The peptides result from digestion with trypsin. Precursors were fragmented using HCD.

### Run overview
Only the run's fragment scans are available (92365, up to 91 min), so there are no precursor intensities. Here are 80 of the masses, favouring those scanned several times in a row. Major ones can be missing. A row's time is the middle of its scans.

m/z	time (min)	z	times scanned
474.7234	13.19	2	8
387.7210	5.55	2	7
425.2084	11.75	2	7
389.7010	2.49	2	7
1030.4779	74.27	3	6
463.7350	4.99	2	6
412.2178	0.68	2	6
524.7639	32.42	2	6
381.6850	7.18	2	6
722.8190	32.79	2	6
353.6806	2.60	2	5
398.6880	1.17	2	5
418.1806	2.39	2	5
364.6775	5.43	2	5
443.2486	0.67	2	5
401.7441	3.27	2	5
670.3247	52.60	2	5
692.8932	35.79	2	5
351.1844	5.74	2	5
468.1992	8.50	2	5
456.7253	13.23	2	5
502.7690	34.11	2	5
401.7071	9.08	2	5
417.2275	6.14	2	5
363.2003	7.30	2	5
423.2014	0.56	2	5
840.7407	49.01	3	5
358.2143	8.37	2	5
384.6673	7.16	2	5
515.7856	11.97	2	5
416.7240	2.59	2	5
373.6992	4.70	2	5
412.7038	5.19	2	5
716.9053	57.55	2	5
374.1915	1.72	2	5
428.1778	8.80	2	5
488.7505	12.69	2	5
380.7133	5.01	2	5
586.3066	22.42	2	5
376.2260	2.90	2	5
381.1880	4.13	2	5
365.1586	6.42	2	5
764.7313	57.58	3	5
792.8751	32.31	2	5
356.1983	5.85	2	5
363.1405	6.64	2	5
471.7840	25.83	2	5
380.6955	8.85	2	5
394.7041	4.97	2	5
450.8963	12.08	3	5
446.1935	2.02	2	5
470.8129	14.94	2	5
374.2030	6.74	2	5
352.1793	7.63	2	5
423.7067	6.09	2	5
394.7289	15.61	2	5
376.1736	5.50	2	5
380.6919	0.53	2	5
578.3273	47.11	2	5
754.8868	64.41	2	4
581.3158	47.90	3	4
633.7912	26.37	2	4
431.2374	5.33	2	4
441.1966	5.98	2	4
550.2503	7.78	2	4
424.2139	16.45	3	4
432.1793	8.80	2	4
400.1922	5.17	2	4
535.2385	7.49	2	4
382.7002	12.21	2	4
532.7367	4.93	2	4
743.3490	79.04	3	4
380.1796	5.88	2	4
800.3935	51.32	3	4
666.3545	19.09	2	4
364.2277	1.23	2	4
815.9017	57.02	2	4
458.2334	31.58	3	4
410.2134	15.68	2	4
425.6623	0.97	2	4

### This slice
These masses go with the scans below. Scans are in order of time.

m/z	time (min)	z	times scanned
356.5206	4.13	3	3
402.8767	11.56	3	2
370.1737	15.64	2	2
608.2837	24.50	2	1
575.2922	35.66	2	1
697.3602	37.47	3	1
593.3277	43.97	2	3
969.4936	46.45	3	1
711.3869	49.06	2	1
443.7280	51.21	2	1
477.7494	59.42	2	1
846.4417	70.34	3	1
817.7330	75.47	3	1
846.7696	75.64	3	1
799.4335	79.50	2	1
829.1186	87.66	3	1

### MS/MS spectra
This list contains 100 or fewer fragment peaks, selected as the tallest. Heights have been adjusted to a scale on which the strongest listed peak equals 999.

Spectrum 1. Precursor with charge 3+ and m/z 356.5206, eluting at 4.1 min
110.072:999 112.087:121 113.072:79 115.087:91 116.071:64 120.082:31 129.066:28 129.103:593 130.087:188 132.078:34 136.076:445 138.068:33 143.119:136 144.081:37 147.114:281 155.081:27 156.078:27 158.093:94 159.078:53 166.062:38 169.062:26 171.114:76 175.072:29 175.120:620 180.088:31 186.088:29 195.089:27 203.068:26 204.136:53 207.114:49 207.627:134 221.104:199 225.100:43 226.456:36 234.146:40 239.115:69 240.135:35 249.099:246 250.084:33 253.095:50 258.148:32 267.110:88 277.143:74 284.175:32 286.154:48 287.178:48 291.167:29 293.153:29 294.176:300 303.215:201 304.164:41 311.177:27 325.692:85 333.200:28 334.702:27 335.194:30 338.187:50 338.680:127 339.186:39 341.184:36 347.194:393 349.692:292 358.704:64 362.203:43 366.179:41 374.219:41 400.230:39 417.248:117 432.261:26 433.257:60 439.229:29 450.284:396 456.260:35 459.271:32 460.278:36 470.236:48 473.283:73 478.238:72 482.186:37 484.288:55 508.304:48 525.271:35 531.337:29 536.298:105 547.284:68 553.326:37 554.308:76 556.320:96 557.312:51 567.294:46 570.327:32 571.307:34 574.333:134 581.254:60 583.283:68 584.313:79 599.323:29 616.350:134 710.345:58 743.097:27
Peaks accounted for: {"y1": 175.120, "y2": 303.215, "y3": 432.261, "y4": 547.284, "y5": 710.345, "y8(2+)": 470.236, "y1-17": 158.093, "y3-18(2+)": 207.627, "b3-17": 240.135, "b4-17": 341.184, "imm(R-17)": 112.087, "imm(Y)": 136.076}
Candidate: KAGTYDEKR
ID confidence: very strong
Could also be: none

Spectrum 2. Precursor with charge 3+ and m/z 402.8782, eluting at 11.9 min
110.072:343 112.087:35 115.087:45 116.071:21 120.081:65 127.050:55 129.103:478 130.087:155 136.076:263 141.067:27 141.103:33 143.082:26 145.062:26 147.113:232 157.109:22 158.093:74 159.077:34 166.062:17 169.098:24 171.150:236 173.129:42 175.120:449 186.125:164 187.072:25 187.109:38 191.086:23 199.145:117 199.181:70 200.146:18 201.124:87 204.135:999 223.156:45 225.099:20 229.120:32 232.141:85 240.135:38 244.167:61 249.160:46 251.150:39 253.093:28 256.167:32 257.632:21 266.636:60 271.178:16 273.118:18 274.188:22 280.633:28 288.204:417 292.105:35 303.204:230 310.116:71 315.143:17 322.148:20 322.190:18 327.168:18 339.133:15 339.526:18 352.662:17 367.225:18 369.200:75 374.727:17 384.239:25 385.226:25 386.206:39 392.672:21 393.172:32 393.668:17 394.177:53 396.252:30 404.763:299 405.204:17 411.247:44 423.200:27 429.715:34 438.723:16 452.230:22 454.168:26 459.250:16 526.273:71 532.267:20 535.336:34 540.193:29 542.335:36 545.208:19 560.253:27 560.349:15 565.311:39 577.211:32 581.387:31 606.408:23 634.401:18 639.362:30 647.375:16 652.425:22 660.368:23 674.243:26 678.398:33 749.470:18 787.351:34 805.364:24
Peaks accounted for: {"y1": 147.113, "y2": 204.135, "y3": 303.204, "y7": 647.375, "b3": 310.116, "b4": 423.200, "b5(2+)": 280.633, "b7(2+)": 352.662, "b8": 805.364, "y1-18": 129.103, "y1-17": 130.087, "y2-18": 186.125, "y2-17": 187.109, "y6-18": 542.335, "b3-18": 292.105, "b6-18(2+)": 315.143, "b8-18": 787.351, "b8-18(2+)": 394.177, "a2": 145.062, "int VVG": 256.167, "imm(H)": 110.072}
Candidate: GDHIHSGTVVGK
ID confidence: very strong
Could also be: none

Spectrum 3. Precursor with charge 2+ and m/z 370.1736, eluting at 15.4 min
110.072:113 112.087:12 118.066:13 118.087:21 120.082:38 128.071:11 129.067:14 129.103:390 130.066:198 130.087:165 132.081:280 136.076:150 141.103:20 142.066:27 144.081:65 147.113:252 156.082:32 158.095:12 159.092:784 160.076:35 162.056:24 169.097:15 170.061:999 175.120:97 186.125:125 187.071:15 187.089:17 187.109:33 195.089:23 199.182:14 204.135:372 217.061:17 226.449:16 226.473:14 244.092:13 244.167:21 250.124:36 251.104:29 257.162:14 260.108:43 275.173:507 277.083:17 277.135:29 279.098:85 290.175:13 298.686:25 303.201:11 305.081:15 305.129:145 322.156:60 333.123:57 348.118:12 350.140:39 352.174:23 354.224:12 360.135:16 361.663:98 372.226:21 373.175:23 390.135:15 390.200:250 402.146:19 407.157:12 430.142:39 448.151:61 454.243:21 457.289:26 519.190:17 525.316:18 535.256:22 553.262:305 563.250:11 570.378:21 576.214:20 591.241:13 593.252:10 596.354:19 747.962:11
Peaks accounted for: none made
Candidate: no reliable match

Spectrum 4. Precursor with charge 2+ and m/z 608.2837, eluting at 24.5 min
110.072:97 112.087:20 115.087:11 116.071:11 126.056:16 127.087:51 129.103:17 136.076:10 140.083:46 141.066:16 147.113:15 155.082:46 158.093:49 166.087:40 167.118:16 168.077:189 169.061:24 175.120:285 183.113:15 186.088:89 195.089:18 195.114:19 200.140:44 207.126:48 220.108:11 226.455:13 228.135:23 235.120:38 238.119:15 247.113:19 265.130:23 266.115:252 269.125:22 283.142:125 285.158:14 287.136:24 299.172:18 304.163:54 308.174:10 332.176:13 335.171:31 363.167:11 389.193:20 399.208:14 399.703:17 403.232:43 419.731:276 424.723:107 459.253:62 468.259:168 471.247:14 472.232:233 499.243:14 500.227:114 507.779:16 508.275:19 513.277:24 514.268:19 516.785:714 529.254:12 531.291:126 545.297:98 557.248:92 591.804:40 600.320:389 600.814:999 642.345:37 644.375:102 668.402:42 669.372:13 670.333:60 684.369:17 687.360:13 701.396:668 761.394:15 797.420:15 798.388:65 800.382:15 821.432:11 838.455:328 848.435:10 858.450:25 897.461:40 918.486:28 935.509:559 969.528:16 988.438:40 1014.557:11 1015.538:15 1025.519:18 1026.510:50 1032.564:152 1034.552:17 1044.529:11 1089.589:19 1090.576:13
Peaks accounted for: none made
Candidate: not identified

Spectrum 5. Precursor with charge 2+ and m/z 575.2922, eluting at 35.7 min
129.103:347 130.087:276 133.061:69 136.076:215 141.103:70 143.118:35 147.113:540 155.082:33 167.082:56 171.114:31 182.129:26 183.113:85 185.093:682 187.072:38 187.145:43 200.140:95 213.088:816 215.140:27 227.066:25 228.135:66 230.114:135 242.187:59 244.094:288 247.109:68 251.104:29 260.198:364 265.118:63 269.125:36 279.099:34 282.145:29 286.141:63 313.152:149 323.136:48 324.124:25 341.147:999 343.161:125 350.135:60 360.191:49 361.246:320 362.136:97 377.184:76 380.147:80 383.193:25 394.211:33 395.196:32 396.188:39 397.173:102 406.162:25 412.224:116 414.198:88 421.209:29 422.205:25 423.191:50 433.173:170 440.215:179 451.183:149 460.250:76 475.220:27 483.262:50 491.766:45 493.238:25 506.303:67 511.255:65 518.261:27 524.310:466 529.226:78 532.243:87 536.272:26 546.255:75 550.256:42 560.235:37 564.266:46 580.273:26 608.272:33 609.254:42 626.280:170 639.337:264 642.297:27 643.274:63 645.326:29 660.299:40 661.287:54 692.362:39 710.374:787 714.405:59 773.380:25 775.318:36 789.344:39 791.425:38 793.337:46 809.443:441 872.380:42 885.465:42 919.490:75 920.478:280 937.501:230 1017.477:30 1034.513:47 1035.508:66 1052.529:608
Peaks accounted for: {"y1": 147.113, "y2": 260.198, "y3": 361.246, "y4": 524.310, "y5": 639.337, "y6": 710.374, "y7": 809.443, "y8": 937.501, "y9": 1052.529, "b2": 213.088, "b3": 341.147, "b4": 440.215, "b5": 511.255, "b6": 626.280, "b7": 789.344, "y1-18": 129.103, "y1-17": 130.087, "y2-18": 242.187, "y4-18": 506.303, "y6-18": 692.362, "y7-18": 791.425, "y8-18": 919.490, "y8-17": 920.478, "y8-18(2+)": 460.250, "y9-18": 1034.513, "y9-17": 1035.508, "b3-18": 323.136, "b3-17": 324.124, "b4-18": 422.205, "b4-17": 423.191, "b5-18": 493.238, "b6-18": 608.272, "b6-17": 609.254, "b8-18": 872.380, "a2": 185.093, "a3": 313.152, "a4": 412.224, "int VA-28": 143.118, "int VA": 171.114, "int AD": 187.072, "int TL-28": 187.145, "int QV-28": 200.140, "int TL": 215.140, "int QV": 228.135, "int DQ": 244.094, "int YT-18": 247.109, "int DY-28": 251.104, "int YT": 265.118, "int DY": 279.099, "int VAD": 286.141, "int DQV": 343.161, "int ADY": 350.135, "int DYT-18": 362.136, "int DYT": 380.147, "int DQVA": 414.198, "int ADYT": 451.183, "imm(Y)": 136.076}
Candidate: PDQVADYTLK
ID confidence: very strong
Could also be: none

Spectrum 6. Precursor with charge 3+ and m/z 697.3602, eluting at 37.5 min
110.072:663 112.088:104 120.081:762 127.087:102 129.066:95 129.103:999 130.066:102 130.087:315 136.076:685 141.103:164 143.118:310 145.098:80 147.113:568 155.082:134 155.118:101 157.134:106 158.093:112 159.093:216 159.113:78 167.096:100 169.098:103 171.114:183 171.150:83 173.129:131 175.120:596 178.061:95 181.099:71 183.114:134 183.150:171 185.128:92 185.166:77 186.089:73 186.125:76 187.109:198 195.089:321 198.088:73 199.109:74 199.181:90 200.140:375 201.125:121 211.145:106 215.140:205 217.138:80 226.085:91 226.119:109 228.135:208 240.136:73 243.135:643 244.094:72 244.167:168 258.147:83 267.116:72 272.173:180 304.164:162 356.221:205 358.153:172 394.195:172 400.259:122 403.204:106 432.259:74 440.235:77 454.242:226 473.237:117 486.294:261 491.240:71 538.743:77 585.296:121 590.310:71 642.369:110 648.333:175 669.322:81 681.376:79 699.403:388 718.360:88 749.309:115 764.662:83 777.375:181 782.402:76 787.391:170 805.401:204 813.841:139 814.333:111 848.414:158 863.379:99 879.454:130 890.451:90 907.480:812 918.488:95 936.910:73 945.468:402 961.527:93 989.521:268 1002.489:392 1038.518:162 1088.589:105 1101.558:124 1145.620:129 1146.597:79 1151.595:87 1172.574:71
Peaks accounted for: {"y1": 175.120, "y4": 432.259, "y6": 648.333, "y7": 777.375, "y8": 848.414, "y9": 945.468, "y9(2+)": 473.237, "y10": 1002.489, "y11": 1101.558, "b4": 491.240, "b5": 590.310, "b6": 718.360, "b7": 805.401, "b7(2+)": 403.204, "b8": 918.488, "b9": 989.521, "b10": 1088.589, "b11": 1145.620, "y1-17": 158.093, "b7-18": 787.391, "b7-18(2+)": 394.195, "a9": 961.527, "int GPA": 226.119, "int AVG": 228.135, "int GLS-18": 240.136, "int GLS": 258.147, "imm(R-17)": 112.088, "imm(Y)": 136.076}
Candidate: RGYNVQSLAVGPAESEGLSR
ID confidence: very strong
Could also be: none

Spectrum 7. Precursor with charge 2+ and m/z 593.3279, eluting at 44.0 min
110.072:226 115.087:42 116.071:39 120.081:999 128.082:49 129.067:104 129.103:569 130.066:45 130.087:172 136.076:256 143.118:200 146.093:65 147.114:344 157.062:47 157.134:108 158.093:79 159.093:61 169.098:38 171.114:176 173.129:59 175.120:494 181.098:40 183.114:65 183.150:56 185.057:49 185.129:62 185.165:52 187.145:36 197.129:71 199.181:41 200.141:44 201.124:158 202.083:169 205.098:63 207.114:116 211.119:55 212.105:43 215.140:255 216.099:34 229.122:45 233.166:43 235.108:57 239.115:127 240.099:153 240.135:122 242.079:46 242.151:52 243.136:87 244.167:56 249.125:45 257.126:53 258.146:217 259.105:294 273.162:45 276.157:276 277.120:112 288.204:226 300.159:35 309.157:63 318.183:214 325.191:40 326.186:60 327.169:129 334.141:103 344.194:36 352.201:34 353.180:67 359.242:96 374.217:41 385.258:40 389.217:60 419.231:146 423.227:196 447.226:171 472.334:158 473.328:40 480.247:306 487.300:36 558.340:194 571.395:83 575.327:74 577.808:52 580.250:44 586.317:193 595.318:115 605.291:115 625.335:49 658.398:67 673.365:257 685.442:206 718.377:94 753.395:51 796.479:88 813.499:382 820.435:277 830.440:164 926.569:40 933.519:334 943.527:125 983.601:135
Peaks accounted for: {"y1": 175.120, "y2": 288.204, "y3": 385.258, "y6": 658.398, "y8": 830.440, "y9": 943.527, "b2": 243.136, "y1-17": 158.093, "a2": 215.140}
Candidate: EILGDSVSPLR
ID confidence: strong
Could also be: none
Probable co-eluting peptide: SNGIQNVLALR [z=2] - b2 202.083, b3 259.105, y3 359.242, y5 571.395, y6 685.442, y7 813.499, y9 983.601

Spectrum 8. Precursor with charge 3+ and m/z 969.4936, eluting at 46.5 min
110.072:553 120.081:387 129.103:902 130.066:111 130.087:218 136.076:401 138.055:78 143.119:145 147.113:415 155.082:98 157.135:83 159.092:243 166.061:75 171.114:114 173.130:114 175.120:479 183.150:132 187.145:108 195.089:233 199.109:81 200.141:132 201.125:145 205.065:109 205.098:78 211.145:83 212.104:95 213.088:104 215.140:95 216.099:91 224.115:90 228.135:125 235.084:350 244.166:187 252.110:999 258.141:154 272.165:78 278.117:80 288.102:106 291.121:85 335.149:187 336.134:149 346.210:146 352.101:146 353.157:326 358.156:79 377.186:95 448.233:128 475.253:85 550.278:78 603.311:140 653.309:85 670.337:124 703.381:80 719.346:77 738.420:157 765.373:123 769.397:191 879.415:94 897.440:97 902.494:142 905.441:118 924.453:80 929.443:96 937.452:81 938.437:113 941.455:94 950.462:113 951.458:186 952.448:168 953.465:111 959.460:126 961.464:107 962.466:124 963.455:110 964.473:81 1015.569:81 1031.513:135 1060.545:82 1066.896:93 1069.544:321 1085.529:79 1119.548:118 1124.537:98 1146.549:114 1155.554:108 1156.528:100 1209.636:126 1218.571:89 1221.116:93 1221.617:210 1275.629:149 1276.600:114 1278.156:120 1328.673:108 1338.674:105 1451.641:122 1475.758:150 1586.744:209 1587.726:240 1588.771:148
Peaks accounted for: {"y1": 147.113, "y3": 346.210, "y4": 475.253, "y5": 603.311, "y8": 902.494, "y9": 1015.569, "y11": 1209.636, "y13": 1475.758, "y19(2+)": 1069.544, "y22(2+)": 1221.116, "b2": 252.110, "b3": 353.157, "b6": 670.337, "b7": 769.397, "b11": 1155.554, "y1-18": 129.103, "y1-17": 130.087, "y2-17": 258.141, "y17-18(2+)": 961.464, "y19-18(2+)": 1060.545, "b2-17": 235.084, "b3-18": 335.149, "b3-17": 336.134, "b4-18": 448.233, "b6-17": 653.309, "b9-17": 950.462, "b17-18(2+)": 937.452, "a2": 224.115, "int IG-28": 143.119, "int IG": 171.114, "int LS-28": 173.130, "int TI-28": 187.145, "int GH": 195.089, "int PT": 199.109, "int VQ-28": 200.141, "int LS": 201.125, "int GF": 205.098, "int TI": 215.140, "int VQ": 228.135, "imm(H)": 110.072, "imm(F)": 120.081, "imm(Y)": 136.076, "y22(2+) isotope": 1221.617}
Candidate: NHTIGFVPTMGYLHEGHLSLVQEAQK
ID confidence: very strong
Could also be: none

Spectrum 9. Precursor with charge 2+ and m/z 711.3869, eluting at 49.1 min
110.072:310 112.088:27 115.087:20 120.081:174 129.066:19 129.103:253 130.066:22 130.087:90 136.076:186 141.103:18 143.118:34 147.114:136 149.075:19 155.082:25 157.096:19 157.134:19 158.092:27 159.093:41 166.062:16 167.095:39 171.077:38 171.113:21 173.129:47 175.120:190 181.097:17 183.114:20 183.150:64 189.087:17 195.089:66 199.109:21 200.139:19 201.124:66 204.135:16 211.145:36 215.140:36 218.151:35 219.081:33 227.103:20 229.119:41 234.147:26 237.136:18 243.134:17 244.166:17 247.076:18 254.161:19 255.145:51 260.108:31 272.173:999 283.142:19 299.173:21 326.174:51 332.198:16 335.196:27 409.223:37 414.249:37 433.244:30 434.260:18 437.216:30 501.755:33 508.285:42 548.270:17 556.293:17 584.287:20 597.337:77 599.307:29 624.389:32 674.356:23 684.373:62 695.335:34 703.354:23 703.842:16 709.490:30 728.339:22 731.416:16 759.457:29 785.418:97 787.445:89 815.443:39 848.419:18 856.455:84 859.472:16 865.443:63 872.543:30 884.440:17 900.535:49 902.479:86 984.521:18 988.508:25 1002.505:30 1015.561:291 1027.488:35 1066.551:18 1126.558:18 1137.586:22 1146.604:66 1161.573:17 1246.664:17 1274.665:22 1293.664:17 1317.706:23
Peaks accounted for: {"y1": 147.114, "y2": 234.147, "y3": 335.196, "y4": 434.260, "y9": 1066.551, "y10": 1137.586, "y12": 1293.664, "b7": 731.416, "b8": 859.472, "b9": 988.508, "y1-18": 129.103, "y1-17": 130.087, "imm(F)": 120.081}
Candidate: KGVADFLQEVTSK
ID confidence: strong
Could also be: none

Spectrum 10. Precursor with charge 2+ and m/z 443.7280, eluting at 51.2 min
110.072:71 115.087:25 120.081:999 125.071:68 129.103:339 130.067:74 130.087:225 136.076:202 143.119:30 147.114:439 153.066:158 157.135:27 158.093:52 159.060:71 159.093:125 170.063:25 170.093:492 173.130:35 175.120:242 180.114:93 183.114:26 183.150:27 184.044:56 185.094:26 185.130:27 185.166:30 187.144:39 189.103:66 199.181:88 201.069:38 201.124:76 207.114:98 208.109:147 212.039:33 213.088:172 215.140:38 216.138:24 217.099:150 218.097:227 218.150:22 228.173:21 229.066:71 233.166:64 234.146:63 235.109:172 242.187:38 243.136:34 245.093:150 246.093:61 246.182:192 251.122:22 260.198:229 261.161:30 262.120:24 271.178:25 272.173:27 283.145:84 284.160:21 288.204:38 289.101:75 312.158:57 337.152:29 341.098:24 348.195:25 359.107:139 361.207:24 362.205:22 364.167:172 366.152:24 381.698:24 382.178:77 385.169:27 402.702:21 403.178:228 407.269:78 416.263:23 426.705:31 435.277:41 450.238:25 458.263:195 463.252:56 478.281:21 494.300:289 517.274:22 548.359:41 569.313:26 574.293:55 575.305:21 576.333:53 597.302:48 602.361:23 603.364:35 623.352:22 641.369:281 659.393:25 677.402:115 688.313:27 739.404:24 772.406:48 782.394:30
Peaks accounted for: {"y1": 147.114, "y2": 260.198, "y3": 407.269, "y4": 494.300, "y5": 641.369, "y6": 772.406, "b2": 246.093, "y1-18": 129.103, "y1-17": 130.087, "y2-18": 242.187, "y5-18": 623.352, "b2-17": 229.066, "a2": 218.097, "int SFL": 348.195, "int FSF-18": 364.167, "int MFS": 366.152, "int FSF": 382.178, "imm(F)": 120.081}
Candidate: NMFSFLK
ID confidence: very strong
Could also be: none

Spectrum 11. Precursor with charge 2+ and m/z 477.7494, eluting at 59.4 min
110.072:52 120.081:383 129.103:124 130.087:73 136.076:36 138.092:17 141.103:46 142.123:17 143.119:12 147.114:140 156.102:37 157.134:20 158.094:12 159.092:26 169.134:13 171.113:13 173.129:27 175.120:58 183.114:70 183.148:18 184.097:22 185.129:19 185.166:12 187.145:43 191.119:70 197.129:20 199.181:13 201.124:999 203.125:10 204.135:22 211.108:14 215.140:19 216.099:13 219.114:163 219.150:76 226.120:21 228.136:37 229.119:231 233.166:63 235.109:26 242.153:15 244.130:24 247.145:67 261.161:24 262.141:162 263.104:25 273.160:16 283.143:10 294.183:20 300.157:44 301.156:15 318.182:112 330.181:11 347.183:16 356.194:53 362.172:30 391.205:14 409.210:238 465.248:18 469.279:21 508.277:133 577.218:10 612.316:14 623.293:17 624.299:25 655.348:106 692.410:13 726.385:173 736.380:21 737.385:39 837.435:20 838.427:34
Peaks accounted for: {"y1": 147.114, "y2": 262.141, "y3": 409.210, "y4": 508.277, "y5": 655.348, "y6": 726.385, "b2": 229.119, "b3": 300.157, "y1-18": 129.103, "y1-17": 130.087, "y2-18": 244.130, "b2-18": 211.108, "a2": 201.124, "int LA-28": 157.134, "int LA": 185.129, "int AF-28": 191.119, "int AF": 219.114, "int FV-28": 219.150, "int FD-28": 235.109, "int FV": 247.145, "int FD": 263.104, "int AFV": 318.182, "int VFD": 362.172, "int AFVF": 465.248, "imm(F)": 120.081}
Candidate: DLAFVFDK
ID confidence: very strong
Could also be: none

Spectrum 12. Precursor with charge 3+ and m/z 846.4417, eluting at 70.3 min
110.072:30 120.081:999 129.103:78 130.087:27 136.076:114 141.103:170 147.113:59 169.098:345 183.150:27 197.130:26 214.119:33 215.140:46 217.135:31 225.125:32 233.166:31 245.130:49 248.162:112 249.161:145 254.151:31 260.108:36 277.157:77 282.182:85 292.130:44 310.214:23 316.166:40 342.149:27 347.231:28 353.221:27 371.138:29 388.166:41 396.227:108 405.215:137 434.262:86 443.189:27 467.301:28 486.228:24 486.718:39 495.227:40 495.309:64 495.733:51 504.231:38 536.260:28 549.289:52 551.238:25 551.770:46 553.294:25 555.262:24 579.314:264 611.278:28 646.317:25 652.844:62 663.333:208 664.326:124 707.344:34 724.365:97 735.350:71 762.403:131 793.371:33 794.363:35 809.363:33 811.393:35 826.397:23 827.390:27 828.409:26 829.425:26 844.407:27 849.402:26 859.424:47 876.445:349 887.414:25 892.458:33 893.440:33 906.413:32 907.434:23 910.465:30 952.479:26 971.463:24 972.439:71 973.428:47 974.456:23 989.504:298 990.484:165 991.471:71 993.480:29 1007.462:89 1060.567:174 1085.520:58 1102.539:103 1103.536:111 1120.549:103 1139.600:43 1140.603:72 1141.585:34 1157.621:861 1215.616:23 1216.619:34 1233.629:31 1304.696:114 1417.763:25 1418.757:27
Peaks accounted for: {"y1": 147.113, "y2": 248.162, "y3": 347.231, "y4": 434.262, "y5": 549.289, "y6": 663.333, "y7": 762.403, "y8": 876.445, "y10": 1060.567, "y11": 1157.621, "y11(2+)": 579.314, "y12": 1304.696, "y12(2+)": 652.844, "y13": 1417.763, "b2": 277.157, "b3": 405.215, "b4": 536.260, "b6": 735.350, "b7": 849.402, "b8": 906.413, "b9": 1007.462, "b10": 1120.549, "b11": 1233.629, "y1-18": 129.103, "y1-17": 130.087, "y8-17": 859.424, "y11-18": 1139.600, "y11-17": 1140.603, "b10-18": 1102.539, "b10-17": 1103.536, "b11-18": 1215.616, "b11-17": 1216.619, "a2": 249.161, "int PA-28": 141.103, "int PA": 169.098, "int TL-18": 197.130, "int NV": 214.119, "int TL": 215.140, "int FP-28": 217.135, "int FP": 245.130, "int QM": 260.108, "int PAI": 282.182, "int YQ": 292.130, "int FPA": 316.166, "int QMQ": 388.166, "int PAIN": 396.227, "int NVND": 443.189, "imm(F)": 120.081, "imm(Y)": 136.076, "y13 isotope": 1418.757}
Candidate: LYQMQANGTLLFPAINVNDSVTK
ID confidence: very strong
Could also be: none

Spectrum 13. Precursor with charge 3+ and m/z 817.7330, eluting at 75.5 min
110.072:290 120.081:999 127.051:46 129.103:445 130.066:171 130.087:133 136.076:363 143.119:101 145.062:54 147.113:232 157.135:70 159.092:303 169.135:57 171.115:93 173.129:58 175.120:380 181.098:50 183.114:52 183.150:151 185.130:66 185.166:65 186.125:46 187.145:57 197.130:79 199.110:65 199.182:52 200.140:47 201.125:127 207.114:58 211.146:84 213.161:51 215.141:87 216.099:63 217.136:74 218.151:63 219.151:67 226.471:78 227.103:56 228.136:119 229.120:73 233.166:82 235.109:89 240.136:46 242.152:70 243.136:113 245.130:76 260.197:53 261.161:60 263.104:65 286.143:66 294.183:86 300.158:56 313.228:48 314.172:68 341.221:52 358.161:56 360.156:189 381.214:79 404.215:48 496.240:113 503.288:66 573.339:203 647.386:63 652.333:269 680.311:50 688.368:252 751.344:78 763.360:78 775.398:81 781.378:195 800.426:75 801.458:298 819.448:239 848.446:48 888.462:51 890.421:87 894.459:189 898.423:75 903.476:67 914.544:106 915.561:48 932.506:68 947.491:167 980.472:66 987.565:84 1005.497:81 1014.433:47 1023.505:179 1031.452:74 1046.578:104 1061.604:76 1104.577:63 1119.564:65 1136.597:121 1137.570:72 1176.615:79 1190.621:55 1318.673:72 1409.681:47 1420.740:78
Peaks accounted for: {"y1": 175.120, "y5": 573.339, "y6": 688.368, "y7": 801.458, "y8": 914.544, "y9": 1061.604, "y10": 1176.615, "y12": 1420.740, "y13(2+)": 775.398, "b9": 1031.452, "b3-17": 240.136, "b9-17": 1014.433, "int IDG": 286.143, "int GEL": 300.158, "int PFD": 360.156, "imm(F)": 120.081, "imm(W)": 159.092}
Candidate: AGKDEWNTEPFDFLIDGELVR
ID confidence: strong
Could also be: none

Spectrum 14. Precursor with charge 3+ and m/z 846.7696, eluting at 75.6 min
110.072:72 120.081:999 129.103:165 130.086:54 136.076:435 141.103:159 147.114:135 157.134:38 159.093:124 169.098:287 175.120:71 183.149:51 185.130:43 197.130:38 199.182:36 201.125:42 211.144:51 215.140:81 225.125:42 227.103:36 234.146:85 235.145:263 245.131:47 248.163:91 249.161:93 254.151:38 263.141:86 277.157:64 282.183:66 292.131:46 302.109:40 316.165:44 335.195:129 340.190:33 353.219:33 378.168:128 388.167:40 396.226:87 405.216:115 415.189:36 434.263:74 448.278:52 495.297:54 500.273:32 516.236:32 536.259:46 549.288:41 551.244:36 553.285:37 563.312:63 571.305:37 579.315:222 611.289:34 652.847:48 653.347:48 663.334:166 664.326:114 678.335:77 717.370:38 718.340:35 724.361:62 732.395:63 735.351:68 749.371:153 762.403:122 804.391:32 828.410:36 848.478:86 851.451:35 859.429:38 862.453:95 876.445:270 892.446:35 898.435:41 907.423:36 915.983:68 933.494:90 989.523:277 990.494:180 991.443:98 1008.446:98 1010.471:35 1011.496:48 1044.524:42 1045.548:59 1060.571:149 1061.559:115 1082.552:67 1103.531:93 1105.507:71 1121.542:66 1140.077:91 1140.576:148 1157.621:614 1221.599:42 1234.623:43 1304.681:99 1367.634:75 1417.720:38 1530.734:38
Compared with scan 12, this peptide measures about 0.98 Da heavier. Recurring here: scan 12's y6, y7, y8, y10, y11, y11(2+), y12 and y12(2+). Shifted by that mass: that scan's b9 to 1008.446, b10 to 1121.542, b11 to 1234.623.
Peaks accounted for: {"y1": 147.114, "y2": 248.163, "y4": 434.263, "y5": 549.288, "y6": 663.334, "y7": 762.403, "y8": 876.445, "y9": 989.523, "y10": 1060.571, "y11": 1157.621, "y11(2+)": 579.315, "y12": 1304.681, "y12(2+)": 652.847, "b2": 277.157, "b3": 405.216, "b4": 536.259, "b5": 664.326, "b6": 735.351, "b9": 1008.446, "b10": 1121.542, "b11": 1234.623, "y1-18": 129.103, "y1-17": 130.086, "y8-17": 859.429, "y11-17": 1140.576, "b10-18": 1103.531, "a2": 249.161, "int PA-28": 141.103, "int AI-28": 157.134, "int PA": 169.098, "int AI": 185.130, "int TL-18": 197.130, "int VT": 201.125, "int TL": 215.140, "int FP": 245.131, "int PAI": 282.183, "int YQ": 292.131, "int FPA": 316.165, "int QMQ": 388.167, "int PAIN": 396.226, "int PAINV": 495.297, "imm(F)": 120.081, "imm(Y)": 136.076, "y12(2+) isotope": 653.347}
Candidate: LYQMQAN[Deamidated]GTLLFPAINVNDSVTK
ID confidence: strong
Could also be: none

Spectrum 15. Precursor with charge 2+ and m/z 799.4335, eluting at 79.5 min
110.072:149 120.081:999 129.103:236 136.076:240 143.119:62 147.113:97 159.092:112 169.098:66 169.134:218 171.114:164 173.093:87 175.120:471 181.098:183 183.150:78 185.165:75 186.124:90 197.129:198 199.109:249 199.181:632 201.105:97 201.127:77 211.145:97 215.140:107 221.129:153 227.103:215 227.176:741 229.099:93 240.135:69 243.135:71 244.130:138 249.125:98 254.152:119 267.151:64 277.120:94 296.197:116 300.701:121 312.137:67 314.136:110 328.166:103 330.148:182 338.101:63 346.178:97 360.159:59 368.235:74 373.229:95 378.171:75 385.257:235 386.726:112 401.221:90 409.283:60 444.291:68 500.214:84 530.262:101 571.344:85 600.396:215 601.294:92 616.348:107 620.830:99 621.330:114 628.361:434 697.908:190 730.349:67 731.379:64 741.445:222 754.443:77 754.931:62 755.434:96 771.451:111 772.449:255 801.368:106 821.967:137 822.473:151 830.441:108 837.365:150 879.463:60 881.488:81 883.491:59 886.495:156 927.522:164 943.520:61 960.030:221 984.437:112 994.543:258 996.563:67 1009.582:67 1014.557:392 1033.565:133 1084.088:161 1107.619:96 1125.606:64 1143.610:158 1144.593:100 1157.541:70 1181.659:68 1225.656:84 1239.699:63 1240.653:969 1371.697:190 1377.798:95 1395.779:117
Peaks accounted for: {"y1": 175.120, "y3": 385.257, "y5": 628.361, "y6": 741.445, "y7": 927.522, "y8": 1014.557, "y9": 1143.610, "y10": 1240.653, "y10(2+)": 620.830, "y11": 1371.697, "b2": 227.176, "y3-17": 368.235, "a2": 199.181, "int PES": 314.136, "int PESW": 500.214, "imm(W)": 159.092, "y10(2+) isotope": 621.330}
Candidate: ILMPESWIGWPLR
ID confidence: very strong
Could also be: none

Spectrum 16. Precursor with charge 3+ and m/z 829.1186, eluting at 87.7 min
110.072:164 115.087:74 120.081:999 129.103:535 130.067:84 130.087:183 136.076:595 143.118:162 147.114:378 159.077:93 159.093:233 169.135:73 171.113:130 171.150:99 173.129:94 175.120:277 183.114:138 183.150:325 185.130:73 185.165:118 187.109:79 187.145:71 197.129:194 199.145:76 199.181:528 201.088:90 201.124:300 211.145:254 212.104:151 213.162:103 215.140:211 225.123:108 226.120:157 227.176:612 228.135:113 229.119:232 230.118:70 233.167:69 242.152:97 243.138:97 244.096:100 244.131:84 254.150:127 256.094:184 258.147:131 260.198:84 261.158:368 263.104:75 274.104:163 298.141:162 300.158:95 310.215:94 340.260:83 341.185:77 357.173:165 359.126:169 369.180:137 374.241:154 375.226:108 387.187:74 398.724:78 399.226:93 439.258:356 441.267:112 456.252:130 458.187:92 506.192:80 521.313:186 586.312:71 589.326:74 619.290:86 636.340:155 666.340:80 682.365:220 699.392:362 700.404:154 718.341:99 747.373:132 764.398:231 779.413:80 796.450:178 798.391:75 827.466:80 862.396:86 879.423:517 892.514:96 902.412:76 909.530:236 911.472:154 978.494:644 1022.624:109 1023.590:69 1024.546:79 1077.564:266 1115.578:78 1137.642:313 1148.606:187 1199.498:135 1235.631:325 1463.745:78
Peaks accounted for: {"y1": 147.114, "y2": 261.158, "y3": 374.241, "y4": 521.313, "y5": 636.340, "y6": 764.398, "y7": 879.423, "y8": 978.494, "y9": 1077.564, "y10": 1148.606, "y11": 1235.631, "y13": 1463.745, "b2": 227.176, "b3": 340.260, "b7": 699.392, "b8": 796.450, "b9": 909.530, "b10": 1022.624, "b11": 1137.642, "y1-18": 129.103, "y1-17": 130.087, "y2-17": 244.131, "y6-17": 747.373, "y7-17": 862.396, "b7-17": 682.365, "b8-17": 779.413, "b9-17": 892.514, "a2": 199.181, "int LG-28": 143.118, "int SA": 159.077, "int LG": 171.113, "int VV-28": 171.150, "int IS-28": 173.129, "int IS-18": 183.114, "int PL-28": 183.150, "int VV": 199.145, "int IS": 201.124, "int PL": 211.145, "int NP": 212.104, "int LN": 228.135, "int LD": 229.119, "int DQ": 244.096, "int SAV": 258.147, "int DF": 263.104, "int DISA": 387.187, "int PLLD": 439.258, "int DQDF": 506.192, "imm(F)": 120.081}
Candidate: ILLGMGNPLLDISAVVDQDFLNK
ID confidence: very strong
Could also be: none

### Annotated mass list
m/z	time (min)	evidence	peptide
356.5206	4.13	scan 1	KAGTYDEKR
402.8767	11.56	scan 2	GDHIHSGTVVGK
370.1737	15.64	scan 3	unassigned
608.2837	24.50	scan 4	unassigned
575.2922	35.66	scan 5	PDQVADYTLK
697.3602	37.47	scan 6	RGYNVQSLAVGPAESEGLSR
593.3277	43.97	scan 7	EILGDSVSPLR
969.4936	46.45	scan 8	NHTIGFVPTMGYLHEGHLSLVQEAQK
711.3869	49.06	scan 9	KGVADFLQEVTSK
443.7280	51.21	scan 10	NMFSFLK
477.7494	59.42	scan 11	DLAFVFDK
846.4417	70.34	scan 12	LYQMQANGTLLFPAINVNDSVTK
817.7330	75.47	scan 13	AGKDEWNTEPFDFLIDGELVR
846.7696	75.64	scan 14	LYQMQAN[Deamidated]GTLLFPAINVNDSVTK
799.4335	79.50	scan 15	ILMPESWIGWPLR
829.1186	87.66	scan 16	ILLGMGNPLLDISAVVDQDFLNK